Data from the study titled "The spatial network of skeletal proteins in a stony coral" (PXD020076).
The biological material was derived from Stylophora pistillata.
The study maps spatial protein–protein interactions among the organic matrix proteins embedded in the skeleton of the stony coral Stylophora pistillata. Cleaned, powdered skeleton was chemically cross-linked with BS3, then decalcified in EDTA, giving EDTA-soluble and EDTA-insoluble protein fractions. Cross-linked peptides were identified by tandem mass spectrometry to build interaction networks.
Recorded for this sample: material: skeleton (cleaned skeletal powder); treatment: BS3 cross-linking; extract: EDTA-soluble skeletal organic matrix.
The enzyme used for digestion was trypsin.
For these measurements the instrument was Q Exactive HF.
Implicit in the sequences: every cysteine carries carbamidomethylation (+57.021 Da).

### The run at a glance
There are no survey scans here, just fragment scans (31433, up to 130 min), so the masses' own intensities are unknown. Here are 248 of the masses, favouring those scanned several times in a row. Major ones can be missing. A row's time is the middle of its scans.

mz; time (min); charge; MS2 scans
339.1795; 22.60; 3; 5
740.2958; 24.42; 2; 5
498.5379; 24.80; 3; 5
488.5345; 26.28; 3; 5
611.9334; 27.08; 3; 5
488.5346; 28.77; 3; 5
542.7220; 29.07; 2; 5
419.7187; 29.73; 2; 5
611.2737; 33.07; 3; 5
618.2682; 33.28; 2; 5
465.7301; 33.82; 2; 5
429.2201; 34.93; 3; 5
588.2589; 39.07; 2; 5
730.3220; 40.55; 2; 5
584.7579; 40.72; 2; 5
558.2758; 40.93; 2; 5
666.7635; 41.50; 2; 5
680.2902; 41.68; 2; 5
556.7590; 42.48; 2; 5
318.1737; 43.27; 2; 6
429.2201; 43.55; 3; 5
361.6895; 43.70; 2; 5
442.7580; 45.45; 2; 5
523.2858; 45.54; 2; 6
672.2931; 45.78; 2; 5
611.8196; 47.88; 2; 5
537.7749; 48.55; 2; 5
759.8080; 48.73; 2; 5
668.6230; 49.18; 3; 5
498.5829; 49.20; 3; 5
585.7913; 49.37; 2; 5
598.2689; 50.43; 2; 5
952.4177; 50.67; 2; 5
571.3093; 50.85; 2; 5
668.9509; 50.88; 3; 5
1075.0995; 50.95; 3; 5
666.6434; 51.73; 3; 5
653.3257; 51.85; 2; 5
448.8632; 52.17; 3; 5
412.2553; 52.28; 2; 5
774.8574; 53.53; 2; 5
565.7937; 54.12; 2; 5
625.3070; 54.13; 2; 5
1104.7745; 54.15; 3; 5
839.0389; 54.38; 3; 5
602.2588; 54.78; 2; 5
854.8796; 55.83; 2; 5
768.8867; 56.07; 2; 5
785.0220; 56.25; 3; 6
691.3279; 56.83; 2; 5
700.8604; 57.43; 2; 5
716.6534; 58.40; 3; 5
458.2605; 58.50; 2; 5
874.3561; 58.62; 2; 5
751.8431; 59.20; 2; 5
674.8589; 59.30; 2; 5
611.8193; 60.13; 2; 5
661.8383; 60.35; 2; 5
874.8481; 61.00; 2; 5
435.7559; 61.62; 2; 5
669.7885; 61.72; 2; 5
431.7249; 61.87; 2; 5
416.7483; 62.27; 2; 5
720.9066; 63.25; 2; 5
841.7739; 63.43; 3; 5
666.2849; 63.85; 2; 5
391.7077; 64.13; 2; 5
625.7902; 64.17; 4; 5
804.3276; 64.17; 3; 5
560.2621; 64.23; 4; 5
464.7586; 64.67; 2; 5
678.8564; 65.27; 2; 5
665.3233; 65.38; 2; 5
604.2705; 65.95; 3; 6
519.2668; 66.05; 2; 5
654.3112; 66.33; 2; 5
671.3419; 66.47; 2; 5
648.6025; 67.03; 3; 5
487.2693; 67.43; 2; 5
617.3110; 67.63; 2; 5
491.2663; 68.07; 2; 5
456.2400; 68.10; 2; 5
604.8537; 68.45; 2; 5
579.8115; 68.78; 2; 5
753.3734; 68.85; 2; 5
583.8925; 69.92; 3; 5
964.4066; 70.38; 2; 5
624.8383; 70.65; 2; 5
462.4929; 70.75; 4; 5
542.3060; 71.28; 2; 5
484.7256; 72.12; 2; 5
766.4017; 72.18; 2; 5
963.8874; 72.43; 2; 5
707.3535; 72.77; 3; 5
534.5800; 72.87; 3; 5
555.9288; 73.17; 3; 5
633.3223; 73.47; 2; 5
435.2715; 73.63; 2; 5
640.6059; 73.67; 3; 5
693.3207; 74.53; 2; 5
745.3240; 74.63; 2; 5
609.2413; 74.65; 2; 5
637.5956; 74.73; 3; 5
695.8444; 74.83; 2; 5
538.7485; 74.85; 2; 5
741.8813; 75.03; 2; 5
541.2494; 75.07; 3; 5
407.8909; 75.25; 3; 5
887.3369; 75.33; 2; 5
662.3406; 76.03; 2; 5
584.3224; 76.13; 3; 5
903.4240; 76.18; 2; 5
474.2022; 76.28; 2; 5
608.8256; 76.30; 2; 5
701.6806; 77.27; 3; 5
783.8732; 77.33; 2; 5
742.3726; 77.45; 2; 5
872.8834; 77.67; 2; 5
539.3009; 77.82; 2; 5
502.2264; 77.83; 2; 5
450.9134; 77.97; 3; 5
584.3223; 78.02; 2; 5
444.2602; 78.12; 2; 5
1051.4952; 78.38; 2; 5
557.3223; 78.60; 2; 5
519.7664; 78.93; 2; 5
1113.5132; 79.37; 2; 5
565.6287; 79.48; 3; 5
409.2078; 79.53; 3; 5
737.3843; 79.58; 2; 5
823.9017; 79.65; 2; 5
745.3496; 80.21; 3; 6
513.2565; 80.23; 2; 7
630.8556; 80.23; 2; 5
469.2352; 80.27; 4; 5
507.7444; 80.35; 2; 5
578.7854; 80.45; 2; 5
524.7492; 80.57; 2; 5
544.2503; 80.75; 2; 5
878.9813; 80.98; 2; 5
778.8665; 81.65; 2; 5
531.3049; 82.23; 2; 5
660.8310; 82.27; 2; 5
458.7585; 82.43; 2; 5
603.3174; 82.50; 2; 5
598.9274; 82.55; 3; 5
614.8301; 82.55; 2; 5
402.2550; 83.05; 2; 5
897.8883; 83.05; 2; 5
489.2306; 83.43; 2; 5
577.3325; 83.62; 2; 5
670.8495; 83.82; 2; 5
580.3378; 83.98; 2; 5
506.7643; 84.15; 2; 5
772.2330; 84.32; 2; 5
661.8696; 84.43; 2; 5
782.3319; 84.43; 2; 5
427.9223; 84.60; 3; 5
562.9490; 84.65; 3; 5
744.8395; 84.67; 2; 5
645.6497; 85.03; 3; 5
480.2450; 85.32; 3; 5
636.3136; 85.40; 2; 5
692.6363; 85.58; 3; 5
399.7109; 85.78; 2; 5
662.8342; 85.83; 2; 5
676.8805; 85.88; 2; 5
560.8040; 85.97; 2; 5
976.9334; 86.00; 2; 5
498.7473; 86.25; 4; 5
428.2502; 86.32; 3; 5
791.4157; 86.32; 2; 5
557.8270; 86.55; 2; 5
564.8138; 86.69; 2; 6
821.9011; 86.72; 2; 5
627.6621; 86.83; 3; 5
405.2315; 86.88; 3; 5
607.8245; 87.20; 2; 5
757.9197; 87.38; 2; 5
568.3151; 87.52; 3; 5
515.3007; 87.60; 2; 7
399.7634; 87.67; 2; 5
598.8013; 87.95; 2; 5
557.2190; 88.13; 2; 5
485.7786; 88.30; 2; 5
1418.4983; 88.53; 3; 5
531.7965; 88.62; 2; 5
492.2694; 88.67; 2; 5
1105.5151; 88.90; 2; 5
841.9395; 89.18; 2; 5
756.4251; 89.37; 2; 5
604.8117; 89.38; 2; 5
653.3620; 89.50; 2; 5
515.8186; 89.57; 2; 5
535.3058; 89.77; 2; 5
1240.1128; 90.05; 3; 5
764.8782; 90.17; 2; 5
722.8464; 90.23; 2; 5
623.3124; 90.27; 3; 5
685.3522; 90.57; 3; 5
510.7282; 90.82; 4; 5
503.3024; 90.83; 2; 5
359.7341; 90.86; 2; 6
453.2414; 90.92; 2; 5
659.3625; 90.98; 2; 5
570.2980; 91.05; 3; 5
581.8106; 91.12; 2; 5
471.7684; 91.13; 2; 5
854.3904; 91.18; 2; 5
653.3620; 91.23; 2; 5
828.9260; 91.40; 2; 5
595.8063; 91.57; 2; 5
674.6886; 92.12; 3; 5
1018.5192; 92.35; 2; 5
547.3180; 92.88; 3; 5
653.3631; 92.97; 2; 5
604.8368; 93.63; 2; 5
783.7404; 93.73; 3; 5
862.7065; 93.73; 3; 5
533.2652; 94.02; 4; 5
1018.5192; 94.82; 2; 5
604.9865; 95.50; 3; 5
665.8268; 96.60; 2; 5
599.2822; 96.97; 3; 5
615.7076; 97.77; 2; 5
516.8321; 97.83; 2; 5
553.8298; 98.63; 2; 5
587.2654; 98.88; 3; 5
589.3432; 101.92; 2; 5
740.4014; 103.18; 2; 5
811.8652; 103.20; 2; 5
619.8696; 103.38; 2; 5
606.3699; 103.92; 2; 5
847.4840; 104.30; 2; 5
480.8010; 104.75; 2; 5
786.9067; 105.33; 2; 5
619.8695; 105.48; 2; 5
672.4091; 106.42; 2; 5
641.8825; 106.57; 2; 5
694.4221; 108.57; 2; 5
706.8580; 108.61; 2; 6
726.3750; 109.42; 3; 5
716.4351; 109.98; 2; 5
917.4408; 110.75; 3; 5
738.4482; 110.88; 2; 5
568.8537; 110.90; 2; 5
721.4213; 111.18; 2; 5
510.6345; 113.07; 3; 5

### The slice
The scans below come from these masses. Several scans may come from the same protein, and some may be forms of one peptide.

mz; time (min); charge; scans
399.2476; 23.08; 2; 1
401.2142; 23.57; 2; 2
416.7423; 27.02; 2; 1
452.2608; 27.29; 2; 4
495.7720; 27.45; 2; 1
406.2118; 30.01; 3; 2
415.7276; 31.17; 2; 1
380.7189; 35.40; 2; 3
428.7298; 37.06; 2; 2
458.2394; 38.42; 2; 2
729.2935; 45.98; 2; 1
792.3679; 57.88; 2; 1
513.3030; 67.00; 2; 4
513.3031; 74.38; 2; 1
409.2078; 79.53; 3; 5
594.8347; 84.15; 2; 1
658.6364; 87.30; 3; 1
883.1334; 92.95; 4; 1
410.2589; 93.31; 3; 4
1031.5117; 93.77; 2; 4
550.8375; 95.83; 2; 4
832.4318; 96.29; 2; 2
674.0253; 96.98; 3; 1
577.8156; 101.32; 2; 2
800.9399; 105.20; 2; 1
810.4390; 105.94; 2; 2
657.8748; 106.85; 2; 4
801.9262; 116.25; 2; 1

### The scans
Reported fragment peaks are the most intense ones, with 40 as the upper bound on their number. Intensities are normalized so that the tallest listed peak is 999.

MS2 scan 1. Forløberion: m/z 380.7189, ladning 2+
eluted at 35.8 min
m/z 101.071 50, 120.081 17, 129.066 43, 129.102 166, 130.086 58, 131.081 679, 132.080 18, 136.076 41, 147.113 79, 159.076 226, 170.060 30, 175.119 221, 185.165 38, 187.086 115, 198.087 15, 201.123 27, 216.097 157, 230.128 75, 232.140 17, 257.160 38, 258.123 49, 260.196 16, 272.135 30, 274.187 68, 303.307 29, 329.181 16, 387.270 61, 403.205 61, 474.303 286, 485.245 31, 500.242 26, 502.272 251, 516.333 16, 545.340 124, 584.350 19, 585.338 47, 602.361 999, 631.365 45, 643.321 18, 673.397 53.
Candidate peptides:
1) SAGASLVR (prob. 0.99)
Protein: Hemicentin-1 (HMCN1, A0A2B4SKM3)
Peak identities:
mz,ion
101.071,internal AG-CO
129.066,internal AG
131.081,a_2
159.076,b_2
175.119,y_1
198.087,b_3-H2O
201.123,internal SL
216.097,b_3
257.160,y_2-NH3
274.187,y_2
329.181,internal GASL
387.270,y_3
474.303,y_4
545.340,y_5
584.350,y_6-H2O
585.338,y_6-NH3
602.361,y_6
673.397,y_7

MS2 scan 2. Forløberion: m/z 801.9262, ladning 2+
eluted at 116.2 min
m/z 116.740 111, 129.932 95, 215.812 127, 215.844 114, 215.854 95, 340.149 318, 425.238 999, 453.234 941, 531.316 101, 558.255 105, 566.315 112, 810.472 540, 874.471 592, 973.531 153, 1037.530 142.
Candidate peptides:
1) [Gln->pyro-Glu]-QLDILYPM[Oxidation]VVDVAK (prob. 0.90)
Protein: Uncharacterized protein (AWC38_SpisGene3395, A0A2B4STM0)
Peak identities:
mz,ion
340.149,b_3
425.238,a_4
453.234,b_4
531.316,y_5
558.255,internal PM[Oxidation]VVD
566.315,b_5
810.472,y_8-CH4SO
874.471,y_8
973.531,y_9-CH4SO
1037.530,y_9

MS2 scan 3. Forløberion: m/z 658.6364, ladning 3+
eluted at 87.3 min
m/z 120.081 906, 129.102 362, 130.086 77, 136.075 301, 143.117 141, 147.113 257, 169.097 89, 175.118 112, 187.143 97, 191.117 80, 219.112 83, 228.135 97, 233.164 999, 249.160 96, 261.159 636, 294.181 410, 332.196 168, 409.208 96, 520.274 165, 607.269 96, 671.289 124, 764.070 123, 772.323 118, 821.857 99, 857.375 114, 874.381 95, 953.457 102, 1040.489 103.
Candidate peptides:
1) LFAVN[Deamidated]SEGDSEADTKDFK (prob. 0.95)
Protein: Neural cell adhesion molecule 1 (Ncam1, A0A2B4S6H3)
Peak identities:
mz,ion
120.081,imm. F
129.102,y_1-H2O
130.086,y_1-NH3
147.113,y_1
191.117,internal FA-CO
219.112,internal FA
233.164,a_2
261.159,b_2
294.181,y_2
332.196,b_3
409.208,y_3
520.274,y_4-NH3
671.289,y_12^2
772.323,y_14^2
821.857,y_15^2
857.375,y_16^2
953.457,y_8
1040.489,y_9

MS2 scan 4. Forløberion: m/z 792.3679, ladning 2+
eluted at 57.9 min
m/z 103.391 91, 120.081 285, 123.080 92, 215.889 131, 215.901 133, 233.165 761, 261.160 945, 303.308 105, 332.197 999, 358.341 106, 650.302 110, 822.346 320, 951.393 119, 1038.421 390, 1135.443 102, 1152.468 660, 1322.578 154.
Candidate peptides:
1) LFAVNSEGDSEADTK via the M+1 peak (prob. 0.99)
Protein: Neural cell adhesion molecule 1 (Ncam1, A0A2B4S6H3)
Peak identities:
mz,ion
120.081,imm. F
233.165,a_2
261.160,b_2
332.197,b_3
650.302,y_6
822.346,y_8
951.393,y_9
1038.421,y_10
1135.443,y_11-NH3
1152.468,y_11
1322.578,y_13

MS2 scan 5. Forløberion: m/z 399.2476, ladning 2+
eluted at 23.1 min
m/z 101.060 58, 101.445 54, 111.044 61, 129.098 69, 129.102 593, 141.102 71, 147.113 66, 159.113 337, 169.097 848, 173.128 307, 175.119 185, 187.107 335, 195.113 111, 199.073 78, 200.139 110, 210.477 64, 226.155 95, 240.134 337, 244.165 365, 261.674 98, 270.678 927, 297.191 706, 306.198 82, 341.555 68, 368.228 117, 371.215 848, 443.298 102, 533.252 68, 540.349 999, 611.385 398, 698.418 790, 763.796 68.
Candidate peptides:
1) VSAPAKPK (prob. 0.99)
Protein: Contactin-1 (CNTN1, A0A2B4R631)
Peak identities:
mz,ion
129.102,y_1-H2O
147.113,y_1
159.113,a_2
169.097,b_2-H2O
187.107,b_2
200.139,internal AK
226.155,y_2-H2O
240.134,b_3-H2O
244.165,y_2
270.678,y_5^2
297.191,internal PAK
306.198,y_6^2
368.228,internal APAK
443.298,y_4
540.349,y_5
611.385,y_6
698.418,y_7

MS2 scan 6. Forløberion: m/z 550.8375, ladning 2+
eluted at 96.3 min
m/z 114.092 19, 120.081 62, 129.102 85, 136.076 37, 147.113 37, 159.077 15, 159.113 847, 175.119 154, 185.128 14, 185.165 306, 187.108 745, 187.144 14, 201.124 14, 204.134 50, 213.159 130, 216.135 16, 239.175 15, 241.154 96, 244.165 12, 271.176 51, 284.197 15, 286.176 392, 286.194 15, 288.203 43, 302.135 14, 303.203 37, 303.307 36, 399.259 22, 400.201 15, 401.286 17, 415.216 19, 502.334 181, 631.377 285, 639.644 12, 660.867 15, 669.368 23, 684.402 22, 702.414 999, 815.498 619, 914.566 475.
Candidate peptides:
1) SVVIAETIIR (prob. 0.99)
Protein: Hemicentin-1 (HMCN1, A0A2B4SKM3)
Peak identities:
mz,ion
159.113,a_2
175.119,y_1
185.128,internal IA
185.165,internal VI-CO
187.108,b_2
213.159,internal VI
271.176,y_2-NH3
284.197,internal VIA
286.176,b_3
288.203,y_2
302.135,internal AET
399.259,b_4
401.286,y_3
415.216,internal IAET
502.334,y_4
631.377,y_5
684.402,y_6-H2O
702.414,y_6
815.498,y_7
914.566,y_8

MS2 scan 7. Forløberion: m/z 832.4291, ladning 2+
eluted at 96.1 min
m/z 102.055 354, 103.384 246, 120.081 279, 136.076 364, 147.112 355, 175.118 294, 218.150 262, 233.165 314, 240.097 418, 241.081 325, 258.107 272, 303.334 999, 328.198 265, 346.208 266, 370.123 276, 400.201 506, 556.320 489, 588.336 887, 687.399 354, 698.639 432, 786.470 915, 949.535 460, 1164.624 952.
Candidate peptides:
1) QEELTNYVVEIQAK (prob. 0.99)
Protein: Contactin-1 (CNTN1, A0A2B4R631)
Peak identities:
mz,ion
102.055,imm. E
136.076,imm. Y
147.112,y_1
218.150,y_2
240.097,b_2-H2O
241.081,b_2-NH3
258.107,b_2
328.198,y_3-H2O
346.208,y_3
370.123,b_3-NH3
588.336,y_5
687.399,y_6
786.470,y_7
949.535,y_8
1164.624,y_10

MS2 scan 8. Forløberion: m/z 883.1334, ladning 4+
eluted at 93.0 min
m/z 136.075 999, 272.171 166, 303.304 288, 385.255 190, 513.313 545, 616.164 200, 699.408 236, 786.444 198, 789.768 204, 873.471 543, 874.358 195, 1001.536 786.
Candidate peptides:
1) ECNTQNCEDCREIGPLEDGSYGASSSVQLPR via the M+1 peak (prob. 0.60)
Protein: Hemicentin-1 (HMCN1, A0A2B4SKM3), if the peptide is right
Peak identities:
mz,ion
136.075,imm. Y
272.171,y_2
385.255,y_3
513.313,y_4
699.408,y_6
786.444,y_7
789.768,b_12-H2O^2
873.471,y_8
1001.536,y_10

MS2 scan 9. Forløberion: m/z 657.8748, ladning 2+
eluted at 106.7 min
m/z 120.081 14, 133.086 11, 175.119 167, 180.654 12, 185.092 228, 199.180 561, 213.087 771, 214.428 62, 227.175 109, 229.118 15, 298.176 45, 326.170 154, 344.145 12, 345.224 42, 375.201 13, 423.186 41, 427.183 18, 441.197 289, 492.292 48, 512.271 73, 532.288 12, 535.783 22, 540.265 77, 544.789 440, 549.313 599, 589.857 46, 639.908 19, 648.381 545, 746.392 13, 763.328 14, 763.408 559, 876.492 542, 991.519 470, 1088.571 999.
Candidate peptides:
1) IIPDIDVGFAVR (prob. 0.99)
Protein: Hemicentin-1 (HMCN1, A0A2B4SKM3)
Peak identities:
mz,ion
120.081,imm. F
175.119,y_1
185.092,internal PD-CO
199.180,a_2
213.087,internal PD
227.175,b_2
229.118,internal DI
326.170,internal IPD
344.145,internal DID
345.224,y_3
375.201,internal VGFA
441.197,internal PDID
492.292,y_4
532.288,y_5-NH3
535.783,y_10-H2O^2
540.265,internal PDIDV
544.789,y_10^2
549.313,y_5
648.381,y_6
763.408,y_7
876.492,y_8
991.519,y_9
1088.571,y_10

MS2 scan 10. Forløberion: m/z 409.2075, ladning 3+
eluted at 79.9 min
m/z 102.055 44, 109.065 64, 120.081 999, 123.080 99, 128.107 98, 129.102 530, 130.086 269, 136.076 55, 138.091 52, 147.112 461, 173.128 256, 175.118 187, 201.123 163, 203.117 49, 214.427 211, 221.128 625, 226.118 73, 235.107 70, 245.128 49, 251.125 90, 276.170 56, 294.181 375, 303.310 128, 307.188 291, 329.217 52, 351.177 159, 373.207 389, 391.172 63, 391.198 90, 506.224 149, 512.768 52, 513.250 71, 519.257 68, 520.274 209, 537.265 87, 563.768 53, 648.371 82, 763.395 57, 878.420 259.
Candidate peptides:
1) VTFDDKFPEK (prob. 0.99)
Protein: Hemicentin-1 (HMCN1, A0A2B4SKM3)
Peak identities:
mz,ion
102.055,imm. E
120.081,imm. F
129.102,y_1-H2O
130.086,y_1-NH3
147.112,y_1
173.128,a_2
201.123,b_2
245.128,internal FP
276.170,internal KF
373.207,y_3
391.198,internal DKF
506.224,internal FDDK
513.250,y_8^2
520.274,y_4
563.768,y_9^2
648.371,y_5
763.395,y_6
878.420,y_7

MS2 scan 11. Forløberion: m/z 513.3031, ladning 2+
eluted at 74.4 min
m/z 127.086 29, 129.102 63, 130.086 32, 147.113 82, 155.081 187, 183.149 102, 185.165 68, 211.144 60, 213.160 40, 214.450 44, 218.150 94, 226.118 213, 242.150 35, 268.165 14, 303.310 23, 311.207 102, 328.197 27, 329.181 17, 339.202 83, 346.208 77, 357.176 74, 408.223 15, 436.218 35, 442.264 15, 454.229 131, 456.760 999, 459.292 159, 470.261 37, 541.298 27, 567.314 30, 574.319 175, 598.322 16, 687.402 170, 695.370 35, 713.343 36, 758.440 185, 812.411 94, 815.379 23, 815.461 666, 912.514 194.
Candidate peptides:
1) IPGAIDLQAK (prob. 0.99)
Protein: Hemicentin-1 (HMCN1, A0A2B4SKM3)
Peak identities:
mz,ion
127.086,internal PG-CO
129.102,y_1-H2O
130.086,y_1-NH3
147.113,y_1
155.081,internal PG
183.149,a_2
211.144,b_2
218.150,y_2
226.118,internal PGA
242.150,internal LQ
268.165,b_3
311.207,a_4
328.197,y_3-H2O
329.181,y_3-NH3
339.202,b_4
346.208,y_3
357.176,internal DLQ
442.264,y_4-NH3
454.229,internal PGAID
456.760,y_9^2
459.292,y_4
470.261,internal IDLQ
567.314,b_6
574.319,y_5
687.402,y_6
758.440,y_7
815.461,y_8
912.514,y_9

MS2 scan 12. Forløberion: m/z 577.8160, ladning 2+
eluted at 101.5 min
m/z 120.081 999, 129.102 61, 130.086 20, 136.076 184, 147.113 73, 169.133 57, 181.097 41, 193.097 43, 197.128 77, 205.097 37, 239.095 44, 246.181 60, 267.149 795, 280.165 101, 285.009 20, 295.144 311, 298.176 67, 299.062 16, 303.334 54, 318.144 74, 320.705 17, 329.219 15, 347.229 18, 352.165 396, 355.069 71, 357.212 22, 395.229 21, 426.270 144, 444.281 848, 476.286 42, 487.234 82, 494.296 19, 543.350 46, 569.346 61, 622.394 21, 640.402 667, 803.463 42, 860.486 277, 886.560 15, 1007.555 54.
Candidate peptides:
1) FFGYPVPTVK (prob. 0.99)
Protein: Neural cell adhesion molecule 1 (Ncam1, A0A2B4S6H3)
Peak identities:
mz,ion
120.081,imm. F
129.102,y_1-H2O
130.086,y_1-NH3
136.076,imm. Y
147.113,y_1
169.133,internal PV-CO
197.128,internal PV
205.097,internal FG
246.181,y_2
267.149,a_2
280.165,internal VPT-H2O
295.144,b_2
298.176,internal VPT
318.144,internal GYP
320.705,y_6^2
329.219,y_3-H2O
347.229,y_3
352.165,b_3
395.229,internal PVPT
426.270,y_4-H2O
444.281,y_4
494.296,internal PVPTV
543.350,y_5
622.394,y_6-H2O
640.402,y_6
803.463,y_7
860.486,y_8
1007.555,y_9

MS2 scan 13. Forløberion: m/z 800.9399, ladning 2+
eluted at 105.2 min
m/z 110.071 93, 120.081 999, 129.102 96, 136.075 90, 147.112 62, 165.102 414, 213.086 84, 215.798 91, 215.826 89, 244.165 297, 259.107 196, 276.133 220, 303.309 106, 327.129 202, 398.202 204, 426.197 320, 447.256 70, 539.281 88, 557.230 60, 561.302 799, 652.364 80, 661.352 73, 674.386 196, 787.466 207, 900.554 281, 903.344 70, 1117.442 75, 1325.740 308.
Candidate peptides:
1) FQPDNVIILPGYPK (prob. 0.99)
Protein: Deleted in malignant brain tumors 1 protein (DMBT1, A0A2B4S8Z0)
Peak identities:
mz,ion
120.081,imm. F
129.102,y_1-H2O
136.075,imm. Y
147.112,y_1
213.086,internal PD
244.165,y_2
259.107,b_2-NH3
276.133,b_2
327.129,internal PDN
426.197,internal PDNV
539.281,internal PDNVI
561.302,y_5
652.364,internal PDNVII
674.386,y_6
787.466,y_7
900.554,y_8
1325.740,y_12

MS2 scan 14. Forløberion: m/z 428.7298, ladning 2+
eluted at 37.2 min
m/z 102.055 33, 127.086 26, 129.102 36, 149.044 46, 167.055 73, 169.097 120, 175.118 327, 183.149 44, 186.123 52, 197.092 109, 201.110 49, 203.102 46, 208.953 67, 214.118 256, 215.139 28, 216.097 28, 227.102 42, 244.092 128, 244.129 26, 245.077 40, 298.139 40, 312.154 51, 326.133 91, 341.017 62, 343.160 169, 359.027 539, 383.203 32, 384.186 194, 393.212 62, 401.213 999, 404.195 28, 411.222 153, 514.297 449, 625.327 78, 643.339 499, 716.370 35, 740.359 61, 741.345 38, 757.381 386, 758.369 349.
Candidate peptides:
1) VNEIPER (prob. 0.99)
Protein: Hemicentin-1 (HMCN1, A0A2B4SKM3)
Peak identities:
mz,ion
102.055,imm. E
175.118,y_1
186.123,a_2
197.092,b_2-NH3
214.118,b_2
216.097,internal NE-CO
227.102,internal PE
244.092,internal NE
326.133,b_3-NH3
343.160,b_3
383.203,y_3-H2O
384.186,y_3-NH3
401.213,y_3
514.297,y_4
625.327,y_5-H2O
643.339,y_5
740.359,y_6-NH3
757.381,y_6

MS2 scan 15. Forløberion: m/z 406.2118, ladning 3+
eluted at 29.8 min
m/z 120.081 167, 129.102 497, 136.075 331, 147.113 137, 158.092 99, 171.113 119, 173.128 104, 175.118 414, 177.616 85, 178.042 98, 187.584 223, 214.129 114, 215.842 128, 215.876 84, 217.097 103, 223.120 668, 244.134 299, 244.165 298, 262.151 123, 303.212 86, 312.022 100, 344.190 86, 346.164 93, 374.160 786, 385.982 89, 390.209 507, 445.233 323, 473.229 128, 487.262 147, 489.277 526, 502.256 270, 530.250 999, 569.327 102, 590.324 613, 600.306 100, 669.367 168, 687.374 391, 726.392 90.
Candidate peptides:
1) RGCVGPTVQSR (prob. 0.99)
Protein: Hemicentin-1 (HMCN1, A0A2B4SKM3)
Peak identities:
mz,ion
158.092,y_1-NH3
175.118,y_1
187.584,b_3^2
214.129,b_2
262.151,y_2
344.190,y_6^2
346.164,a_3
374.160,b_3
390.209,y_3
445.233,a_4
473.229,b_4
489.277,y_4
502.256,y_9^2
530.250,b_5
590.324,y_5
669.367,y_6-H2O
687.374,y_6
726.392,y_7-H2O

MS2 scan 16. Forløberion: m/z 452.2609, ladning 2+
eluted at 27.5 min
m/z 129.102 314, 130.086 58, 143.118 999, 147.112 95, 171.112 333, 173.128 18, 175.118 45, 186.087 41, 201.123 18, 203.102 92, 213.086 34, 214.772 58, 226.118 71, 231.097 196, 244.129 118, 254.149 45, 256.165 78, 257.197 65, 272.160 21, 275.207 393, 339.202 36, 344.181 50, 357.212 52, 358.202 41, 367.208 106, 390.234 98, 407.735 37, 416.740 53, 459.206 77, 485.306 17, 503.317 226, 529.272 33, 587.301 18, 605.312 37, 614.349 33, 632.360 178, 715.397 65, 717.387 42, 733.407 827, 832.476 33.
Candidate peptides:
1) AVTELDKK (prob. 0.99)
Protein: Hemicentin-1 (HMCN1, A0A2B4SKM3)
Peak identities:
mz,ion
129.102,y_1-H2O
130.086,y_1-NH3
143.118,a_2
147.112,y_1
171.112,b_2
173.128,internal VT-CO
201.123,internal VT
203.102,internal TE-CO
213.086,internal TE-H2O
231.097,internal TE
244.129,internal DK
254.149,b_3-H2O
257.197,y_2-H2O
272.160,b_3
275.207,y_2
344.181,internal TEL
357.212,internal LDK
358.202,y_6-H2O^2
367.208,y_6^2
390.234,y_3
407.735,y_7-H2O^2
416.740,y_7^2
459.206,internal TELD
485.306,y_4-H2O
503.317,y_4
614.349,y_5-H2O
632.360,y_5
715.397,y_6-H2O
733.407,y_6
832.476,y_7

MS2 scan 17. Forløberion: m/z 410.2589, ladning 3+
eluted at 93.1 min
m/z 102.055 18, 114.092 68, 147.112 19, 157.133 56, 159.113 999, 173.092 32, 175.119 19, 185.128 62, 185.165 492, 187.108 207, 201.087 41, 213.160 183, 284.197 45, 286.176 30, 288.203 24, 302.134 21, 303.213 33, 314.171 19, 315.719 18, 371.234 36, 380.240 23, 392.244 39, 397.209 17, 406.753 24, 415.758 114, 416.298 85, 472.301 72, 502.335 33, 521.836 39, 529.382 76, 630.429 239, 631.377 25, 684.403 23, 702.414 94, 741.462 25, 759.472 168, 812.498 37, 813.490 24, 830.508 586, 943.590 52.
Relative to scan 6, the neutral mass is about 128.09 Da heavier. Shared peaks include that scan's b_2 and b_3. Shifted by that mass: scan 6's y_1 to 303.213 (y_2 here), y_2 to 416.298 (y_3 here), y_3 to 529.382 (y_4 here), y_4 to 630.429 (y_5 here), y_5 to 759.472 (y_6 here).
Candidate peptides:
1) SVVIAETIIRK (prob. 0.99)
Protein: Hemicentin-1 (HMCN1, A0A2B4SKM3)
Peak identities:
mz,ion
102.055,imm. E
147.112,y_1
157.133,internal IA-CO
159.113,a_2
173.092,internal AE-CO
185.128,internal IA
185.165,internal VI-CO
187.108,b_2
201.087,internal AE
213.160,internal VI
284.197,internal VIA
286.176,b_3
302.134,internal AET
303.213,y_2
314.171,internal IAE
315.719,y_5^2
371.234,y_6-H2O^2
380.240,y_6^2
406.753,y_7-H2O^2
415.758,y_7^2
416.298,y_3
472.301,y_8^2
521.836,y_9^2
529.382,y_4
630.429,y_5
741.462,y_6-H2O
759.472,y_6
812.498,y_7-H2O
813.490,y_7-NH3
830.508,y_7
943.590,y_8

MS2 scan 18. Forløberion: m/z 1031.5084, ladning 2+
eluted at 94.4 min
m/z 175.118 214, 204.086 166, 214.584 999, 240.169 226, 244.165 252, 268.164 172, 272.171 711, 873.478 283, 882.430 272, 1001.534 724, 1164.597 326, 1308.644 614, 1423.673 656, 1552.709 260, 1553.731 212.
Candidate peptides:
1) EIGPLEDGSYGASSSVQLPR (prob. 0.90)
Protein: Hemicentin-1 (HMCN1, A0A2B4SKM3)
Peak identities:
mz,ion
175.118,y_1
268.164,internal IGP
272.171,y_2
873.478,y_8
1001.534,y_10
1164.597,y_11
1308.644,y_13
1423.673,y_14
1552.709,y_15

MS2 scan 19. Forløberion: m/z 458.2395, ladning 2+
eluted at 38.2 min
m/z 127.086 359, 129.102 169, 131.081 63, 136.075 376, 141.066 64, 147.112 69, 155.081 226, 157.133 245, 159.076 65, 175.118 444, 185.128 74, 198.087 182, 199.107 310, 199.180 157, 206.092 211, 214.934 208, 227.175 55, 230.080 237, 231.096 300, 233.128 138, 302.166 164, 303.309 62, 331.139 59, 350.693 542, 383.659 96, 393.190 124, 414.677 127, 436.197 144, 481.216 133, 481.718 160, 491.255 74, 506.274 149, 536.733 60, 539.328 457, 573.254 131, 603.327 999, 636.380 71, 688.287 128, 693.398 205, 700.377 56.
Candidate peptides:
1) GTGPPLM[Oxidation]AR (prob. 0.99)
Protein: Deleted in malignant brain tumors 1 protein (DMBT1, A0A2B4S8Z0)
Peak identities:
mz,ion
131.081,a_2
141.066,b_2-H2O
159.076,b_2
175.118,y_1
198.087,b_3-H2O
302.166,y_5^2
350.693,y_6^2
393.190,y_3
506.274,y_4
539.328,y_5-CH4SO
603.327,y_5
636.380,y_6-CH4SO
693.398,y_7-CH4SO
700.377,y_6

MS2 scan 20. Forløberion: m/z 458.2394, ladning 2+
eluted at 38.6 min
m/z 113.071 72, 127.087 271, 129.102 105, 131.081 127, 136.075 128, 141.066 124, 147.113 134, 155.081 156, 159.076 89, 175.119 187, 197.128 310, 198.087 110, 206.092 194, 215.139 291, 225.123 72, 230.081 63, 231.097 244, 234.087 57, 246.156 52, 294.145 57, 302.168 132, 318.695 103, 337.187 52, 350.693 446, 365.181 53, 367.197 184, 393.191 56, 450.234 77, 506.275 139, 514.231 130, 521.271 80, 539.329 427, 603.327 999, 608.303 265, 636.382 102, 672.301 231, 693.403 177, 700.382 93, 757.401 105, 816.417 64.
The same precursor as scan 19 and at about the same time. The peaks in common include that scan's b_2, y_1, y_3, y_4, y_5, y_5^2, y_6 and y_6^2.
Candidate peptides:
1) GTGPPLM[Oxidation]AR (prob. 0.99)
Protein: Deleted in malignant brain tumors 1 protein (DMBT1, A0A2B4S8Z0)
Peak identities:
mz,ion
131.081,a_2
141.066,b_2-H2O
159.076,b_2
175.119,y_1
198.087,b_3-H2O
246.156,y_2
302.168,y_5^2
318.695,y_6-CH4SO^2
350.693,y_6^2
393.191,y_3
506.275,y_4
539.329,y_5-CH4SO
603.327,y_5
636.382,y_6-CH4SO
693.403,y_7-CH4SO
700.382,y_6
757.401,y_7

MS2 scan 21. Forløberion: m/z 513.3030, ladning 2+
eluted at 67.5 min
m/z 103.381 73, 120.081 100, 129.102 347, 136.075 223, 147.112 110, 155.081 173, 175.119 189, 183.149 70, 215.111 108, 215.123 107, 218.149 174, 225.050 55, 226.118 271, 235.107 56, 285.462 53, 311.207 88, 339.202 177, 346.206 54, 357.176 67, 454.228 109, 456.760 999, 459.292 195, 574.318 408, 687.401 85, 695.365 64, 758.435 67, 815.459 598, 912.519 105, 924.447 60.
Same precursor as scan 11, but 7 min earlier. Shared peaks include scan 11's y_3, y_4, y_5, y_6, y_7, y_8, y_9 and y_9^2.
Candidate peptides:
1) IPGAIDLQAK (prob. 0.99)
Protein: Hemicentin-1 (HMCN1, A0A2B4SKM3)
Peak identities:
mz,ion
129.102,y_1-H2O
147.112,y_1
155.081,internal PG
183.149,a_2
218.149,y_2
226.118,internal PGA
311.207,a_4
339.202,b_4
346.206,y_3
357.176,internal DLQ
454.228,internal PGAID
456.760,y_9^2
459.292,y_4
574.318,y_5
687.401,y_6
758.435,y_7
815.459,y_8
912.519,y_9

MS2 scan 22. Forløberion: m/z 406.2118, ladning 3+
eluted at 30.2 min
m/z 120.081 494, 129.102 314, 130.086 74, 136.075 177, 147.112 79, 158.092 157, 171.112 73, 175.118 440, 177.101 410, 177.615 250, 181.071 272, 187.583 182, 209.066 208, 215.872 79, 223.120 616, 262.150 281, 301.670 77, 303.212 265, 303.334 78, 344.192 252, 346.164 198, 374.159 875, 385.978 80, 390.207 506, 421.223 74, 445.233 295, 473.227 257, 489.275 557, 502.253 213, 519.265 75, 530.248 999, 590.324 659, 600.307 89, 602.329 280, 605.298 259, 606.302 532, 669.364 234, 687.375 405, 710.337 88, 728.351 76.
The same precursor as scan 15 and at about the same time. Recurring here: that scan's y_1, y_2, y_3, y_4, y_5, y_6, y_6^2 and y_9^2.
Candidate peptides:
1) RGCVGPTVQSR (prob. 0.99)
Protein: Hemicentin-1 (HMCN1, A0A2B4SKM3)
Peak identities:
mz,ion
158.092,y_1-NH3
175.118,y_1
187.583,b_3^2
262.150,y_2
344.192,y_6^2
346.164,a_3
374.159,b_3
390.207,y_3
445.233,a_4
473.227,b_4
489.275,y_4
502.253,y_9^2
530.248,b_5
590.324,y_5
669.364,y_6-H2O
687.375,y_6
710.337,b_7-H2O
728.351,b_7

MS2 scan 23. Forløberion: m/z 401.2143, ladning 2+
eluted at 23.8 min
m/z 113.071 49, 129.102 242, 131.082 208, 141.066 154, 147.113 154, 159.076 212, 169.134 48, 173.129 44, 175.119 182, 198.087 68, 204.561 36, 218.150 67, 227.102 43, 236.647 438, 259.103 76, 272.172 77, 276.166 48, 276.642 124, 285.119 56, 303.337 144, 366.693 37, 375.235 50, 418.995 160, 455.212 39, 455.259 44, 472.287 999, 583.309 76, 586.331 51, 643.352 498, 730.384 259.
Candidate peptides:
1) ASGNPVTR (prob. 0.99)
Protein: Neural cell adhesion molecule 1 (Ncam1, A0A2B4S6H3)
Peak identities:
mz,ion
131.082,a_2
141.066,b_2-H2O
159.076,b_2
175.119,y_1
198.087,b_3-H2O
236.647,y_4^2
259.103,internal SGN
276.166,y_2
375.235,y_3
455.259,y_4-NH3
472.287,y_4
586.331,y_5
643.352,y_6
730.384,y_7

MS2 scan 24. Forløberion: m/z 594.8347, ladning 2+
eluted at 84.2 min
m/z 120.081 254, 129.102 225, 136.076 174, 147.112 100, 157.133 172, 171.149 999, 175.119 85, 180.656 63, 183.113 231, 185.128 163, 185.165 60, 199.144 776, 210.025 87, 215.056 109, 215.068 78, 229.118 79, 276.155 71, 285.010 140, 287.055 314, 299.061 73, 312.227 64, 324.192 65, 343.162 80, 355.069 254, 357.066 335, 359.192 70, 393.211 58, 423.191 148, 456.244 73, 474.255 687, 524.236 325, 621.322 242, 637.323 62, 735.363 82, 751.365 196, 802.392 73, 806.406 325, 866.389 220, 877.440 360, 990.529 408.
Candidate peptides:
1) VVLAANFPTEK (prob. 0.99)
Protein: Di-N-acetylchitobiase (Ctbs, A0A2B4SWQ4)
Peak identities:
mz,ion
120.081,imm. F
129.102,y_1-H2O
147.112,y_1
157.133,internal LA-CO
171.149,a_2
185.128,internal LA
199.144,b_2
276.155,y_2
312.227,b_3
359.192,y_3-H2O
456.244,y_4-H2O
474.255,y_4
621.322,y_5
735.363,y_6
806.406,y_7
877.440,y_8
990.529,y_9

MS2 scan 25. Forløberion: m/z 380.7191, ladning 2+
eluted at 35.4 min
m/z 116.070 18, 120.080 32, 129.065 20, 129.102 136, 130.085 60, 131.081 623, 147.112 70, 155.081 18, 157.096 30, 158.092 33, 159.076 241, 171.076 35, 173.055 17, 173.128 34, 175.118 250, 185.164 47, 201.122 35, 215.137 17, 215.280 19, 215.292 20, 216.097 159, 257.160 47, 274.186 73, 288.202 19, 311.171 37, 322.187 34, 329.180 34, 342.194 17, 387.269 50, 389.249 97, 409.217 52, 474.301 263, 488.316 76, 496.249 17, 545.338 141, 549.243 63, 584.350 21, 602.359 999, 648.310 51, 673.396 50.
Same precursor as scan 1 and at about the same time. Recurring here: scan 1's b_3, y_1, y_2, y_3, y_4, y_5, y_6 and y_7.
Candidate peptides:
1) SAGASLVR (prob. 0.99)
Protein: Hemicentin-1 (HMCN1, A0A2B4SKM3)
Peak identities:
mz,ion
129.065,internal AG
131.081,a_2
158.092,y_1-NH3
159.076,b_2
173.128,internal SL-CO
175.118,y_1
201.122,internal SL
216.097,b_3
257.160,y_2-NH3
274.186,y_2
329.180,internal GASL
387.269,y_3
474.301,y_4
545.338,y_5
584.350,y_6-H2O
602.359,y_6
673.396,y_7

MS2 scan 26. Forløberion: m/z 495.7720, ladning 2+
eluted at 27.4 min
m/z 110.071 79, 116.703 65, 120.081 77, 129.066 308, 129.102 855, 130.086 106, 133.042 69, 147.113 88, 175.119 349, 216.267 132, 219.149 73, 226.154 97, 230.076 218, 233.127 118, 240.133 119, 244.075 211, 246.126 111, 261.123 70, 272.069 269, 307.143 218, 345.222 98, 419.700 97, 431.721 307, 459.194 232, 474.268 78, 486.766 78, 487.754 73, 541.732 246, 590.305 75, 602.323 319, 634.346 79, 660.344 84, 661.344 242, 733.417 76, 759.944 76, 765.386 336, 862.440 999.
Candidate peptides:
1) KPYQEVAR (prob. 0.99)
Protein: Hemicentin-1 (HMCN1, A0A2B4SKM3)
Peak identities:
mz,ion
175.119,y_1
226.154,b_2
345.222,y_3
431.721,y_7^2
474.268,y_4
486.766,prec-H2O^2
602.323,y_5
765.386,y_6
862.440,y_7

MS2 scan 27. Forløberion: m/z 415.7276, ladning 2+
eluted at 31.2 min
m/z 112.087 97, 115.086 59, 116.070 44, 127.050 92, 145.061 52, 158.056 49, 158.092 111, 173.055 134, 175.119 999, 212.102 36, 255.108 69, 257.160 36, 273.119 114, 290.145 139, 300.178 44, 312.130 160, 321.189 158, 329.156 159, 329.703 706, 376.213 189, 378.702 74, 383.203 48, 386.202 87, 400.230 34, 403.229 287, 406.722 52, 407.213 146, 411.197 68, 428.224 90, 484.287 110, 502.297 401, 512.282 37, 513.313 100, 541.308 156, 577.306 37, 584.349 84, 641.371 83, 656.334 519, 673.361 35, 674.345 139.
Candidate peptides:
1) GDRVIDR (prob. 0.98)
Protein: Hemicentin-1 (HMCN1, A0A2B4SKM3)
Peak identities:
mz,ion
112.087,imm. R-NH3
145.061,a_2
158.092,y_1-NH3
173.055,b_2
175.119,y_1
273.119,y_2-NH3
290.145,y_2
312.130,b_3-NH3
321.189,y_5-NH3^2
329.156,b_3
329.703,y_5^2
378.702,y_6-NH3^2
386.202,y_3-NH3
400.230,a_4
403.229,y_3
406.722,prec-H2O^2
407.213,prec-NH3^2
411.197,b_4-NH3
428.224,b_4
484.287,y_4-H2O
502.297,y_4
513.313,a_5
541.308,b_5
641.371,y_5-NH3
656.334,b_6

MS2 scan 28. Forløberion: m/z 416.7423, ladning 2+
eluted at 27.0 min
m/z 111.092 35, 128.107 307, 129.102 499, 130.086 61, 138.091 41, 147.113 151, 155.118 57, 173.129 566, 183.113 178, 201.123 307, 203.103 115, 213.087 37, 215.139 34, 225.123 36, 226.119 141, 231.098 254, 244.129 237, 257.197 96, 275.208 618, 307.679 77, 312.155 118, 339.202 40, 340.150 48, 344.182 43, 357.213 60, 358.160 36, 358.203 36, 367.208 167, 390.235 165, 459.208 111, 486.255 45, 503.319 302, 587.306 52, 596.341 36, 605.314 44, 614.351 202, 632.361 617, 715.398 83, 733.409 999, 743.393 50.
Relative to scan 16, the neutral mass is about 71.04 Da lighter. Recurring here: scan 16's y_1, y_2, y_3, y_4, y_5, y_6 and y_6^2. Shifted by that mass: scan 16's b_3 to 201.123 (b_2 here).
Candidate peptides:
1) VTELDKK (prob. 0.99)
Protein: Hemicentin-1 (HMCN1, A0A2B4SKM3)
Peak identities:
mz,ion
129.102,y_1-H2O
130.086,y_1-NH3
147.113,y_1
173.129,a_2
183.113,b_2-H2O
201.123,b_2
203.103,internal TE-CO
213.087,internal TE-H2O
231.098,internal TE
244.129,internal DK
257.197,y_2-H2O
275.208,y_2
307.679,y_5-H2O^2
312.155,b_3-H2O
340.150,internal ELD-H2O
344.182,internal TEL
357.213,internal LDK
358.160,internal ELD
358.203,y_6-H2O^2
367.208,y_6^2
390.235,y_3
459.208,internal TELD
486.255,internal ELDK
503.319,y_4
614.351,y_5-H2O
632.361,y_5
715.398,y_6-H2O
733.409,y_6

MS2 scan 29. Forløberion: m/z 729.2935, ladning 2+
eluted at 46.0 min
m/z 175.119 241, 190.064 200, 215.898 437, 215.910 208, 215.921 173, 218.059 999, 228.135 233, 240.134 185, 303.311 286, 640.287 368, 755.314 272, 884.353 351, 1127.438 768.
Candidate peptides:
1) GCLNEEDCAAYR (prob. 0.99)
Protein: UPAR/Ly6 domain-containing protein (AWC38_SpisGene16937, A0A2B4RQ49)
Peak identities:
mz,ion
175.119,y_1
190.064,a_2
218.059,b_2
228.135,internal LN
640.287,y_5
755.314,y_6
884.353,y_7
1127.438,y_9

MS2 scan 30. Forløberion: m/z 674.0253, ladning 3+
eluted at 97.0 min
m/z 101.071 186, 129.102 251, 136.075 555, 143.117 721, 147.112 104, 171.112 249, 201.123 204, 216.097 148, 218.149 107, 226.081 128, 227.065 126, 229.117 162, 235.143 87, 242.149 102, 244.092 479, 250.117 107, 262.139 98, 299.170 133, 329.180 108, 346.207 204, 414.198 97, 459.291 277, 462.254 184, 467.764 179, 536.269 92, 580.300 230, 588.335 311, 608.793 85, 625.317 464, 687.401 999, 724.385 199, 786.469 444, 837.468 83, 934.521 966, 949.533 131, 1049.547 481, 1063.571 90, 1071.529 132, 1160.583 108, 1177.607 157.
Against scan 7, this peptide measures about 356.21 Da heavier. Recurring here: scan 7's y_1, y_2, y_3, y_5, y_6, y_7 and y_8.
Candidate peptides:
1) EVKQEELTNYVVEIQAK (prob. 0.99)
Protein: Contactin-1 (CNTN1, A0A2B4R631)
Peak identities:
mz,ion
101.071,imm. Q
129.102,y_1-H2O
136.075,imm. Y
147.112,y_1
201.123,a_2
216.097,internal TN
218.149,y_2
229.117,b_2
242.149,internal IQ
329.180,y_3-NH3
346.207,y_3
459.291,y_4
536.269,b_9^2
588.335,y_5
608.793,b_10-H2O^2
687.401,y_6
786.469,y_7
949.533,y_8
1063.571,y_9
1071.529,b_9

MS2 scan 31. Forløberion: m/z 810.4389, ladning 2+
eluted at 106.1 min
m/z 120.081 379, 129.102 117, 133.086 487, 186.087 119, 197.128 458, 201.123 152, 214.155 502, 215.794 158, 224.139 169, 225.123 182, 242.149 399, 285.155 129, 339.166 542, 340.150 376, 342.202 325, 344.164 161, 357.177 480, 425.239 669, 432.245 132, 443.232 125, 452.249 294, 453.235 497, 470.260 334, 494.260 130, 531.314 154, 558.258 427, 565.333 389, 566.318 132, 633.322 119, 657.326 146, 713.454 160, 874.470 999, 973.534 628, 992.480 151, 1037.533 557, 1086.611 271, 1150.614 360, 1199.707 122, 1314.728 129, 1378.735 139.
Relative to scan 2, this peptide measures about 17.03 Da heavier. The peaks in common include that scan's y_5, y_8 and y_9. Moved by the same mass: that scan's b_3 to 357.177, b_4 to 470.260.
Candidate peptides:
1) QLDILYPM[Oxidation]VVDVAK (prob. 0.99)
Protein: Uncharacterized protein (AWC38_SpisGene3395, A0A2B4STM0)
Peak identities:
mz,ion
129.102,y_1-H2O
201.123,y_2-NH3
214.155,a_2
224.139,b_2-H2O
225.123,b_2-NH3
242.149,b_2
339.166,b_3-H2O
340.150,b_3-NH3
342.202,internal LDI
344.164,internal PM[Oxidation]V
357.177,b_3
432.245,y_4
443.232,internal PM[Oxidation]VV
452.249,b_4-H2O
453.235,b_4-NH3
470.260,b_4
531.314,y_5
558.258,internal PM[Oxidation]VVD
565.333,b_5-H2O
566.318,b_5-NH3
657.326,internal PM[Oxidation]VVDV
874.470,y_8
973.534,y_9-CH4SO
1037.533,y_9
1150.614,y_10
1199.707,y_11-CH4SO
1314.728,y_12-CH4SO
1378.735,y_12

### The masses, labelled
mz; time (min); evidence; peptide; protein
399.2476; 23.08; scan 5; VSAPAKPK; CNTN1
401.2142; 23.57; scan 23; ASGNPVTR; Ncam1
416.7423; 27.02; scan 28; VTELDKK; HMCN1
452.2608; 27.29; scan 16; AVTELDKK; HMCN1
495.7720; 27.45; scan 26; KPYQEVAR; HMCN1
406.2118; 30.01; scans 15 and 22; RGCVGPTVQSR; HMCN1
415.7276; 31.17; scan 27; GDRVIDR; HMCN1
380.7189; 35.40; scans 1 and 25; SAGASLVR; HMCN1
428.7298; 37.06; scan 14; VNEIPER; HMCN1
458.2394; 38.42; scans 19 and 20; GTGPPLM[Oxidation]AR; DMBT1
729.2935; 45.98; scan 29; GCLNEEDCAAYR; UPAR/Ly6 domain-containing protein (A0A2B4RQ49)
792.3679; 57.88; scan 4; LFAVNSEGDSEADTK via the M+1 peak; Ncam1
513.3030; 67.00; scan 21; IPGAIDLQAK; HMCN1
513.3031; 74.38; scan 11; IPGAIDLQAK; HMCN1
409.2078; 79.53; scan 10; VTFDDKFPEK; HMCN1
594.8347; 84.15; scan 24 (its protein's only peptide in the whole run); VVLAANFPTEK; Ctbs (rests on one peptide)
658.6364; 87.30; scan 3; LFAVN[Deamidated]SEGDSEADTKDFK; Ncam1
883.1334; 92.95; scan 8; ECNTQNCEDCREIGPLEDGSYGASSSVQLPR via the M+1 peak (uncertain); HMCN1, if the peptide is right
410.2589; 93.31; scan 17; SVVIAETIIRK; HMCN1
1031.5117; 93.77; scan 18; EIGPLEDGSYGASSSVQLPR; HMCN1
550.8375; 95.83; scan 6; SVVIAETIIR; HMCN1
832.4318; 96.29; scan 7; QEELTNYVVEIQAK; CNTN1
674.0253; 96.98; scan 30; EVKQEELTNYVVEIQAK; CNTN1
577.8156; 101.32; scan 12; FFGYPVPTVK; Ncam1
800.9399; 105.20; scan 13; FQPDNVIILPGYPK; DMBT1
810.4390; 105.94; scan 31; QLDILYPM[Oxidation]VVDVAK; Uncharacterized protein (A0A2B4STM0)
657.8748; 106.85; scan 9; IIPDIDVGFAVR; HMCN1
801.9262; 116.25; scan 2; [Gln->pyro-Glu]-QLDILYPM[Oxidation]VVDVAK; Uncharacterized protein (A0A2B4STM0)

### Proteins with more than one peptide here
- Scans 1, 6, 9, 10, 11, 14, 15, 16, 17, 18, 21, 22, 25, 26, 27 and 28: 13 peptides of Hemicentin-1 (HMCN1, A0A2B4SKM3). These scans cover residues 620-626, 628-634, 639-650, 716-725, 763-770, 806-816, 876-885, 946-953, 988-995, 1043-1053 and 1065-1084 of its 1532 residues. Scan 8 may belong here too.
- Scans 3, 4, 12 and 23: 4 peptides of Neural cell adhesion molecule 1 (Ncam1, A0A2B4S6H3). These scans cover residues 234-241, 458-467 and 691-708 of its 793 residues.
- Scans 5, 7 and 30: 3 peptides of Contactin-1 (CNTN1, A0A2B4R631). These scans cover residues 16-32 and 50-57 of its 371 residues.
- Scans 13, 19 and 20: 2 peptides of Deleted in malignant brain tumors 1 protein (DMBT1, A0A2B4S8Z0). These scans cover residues 213-221 and 1317-1330 of its 1474 residues.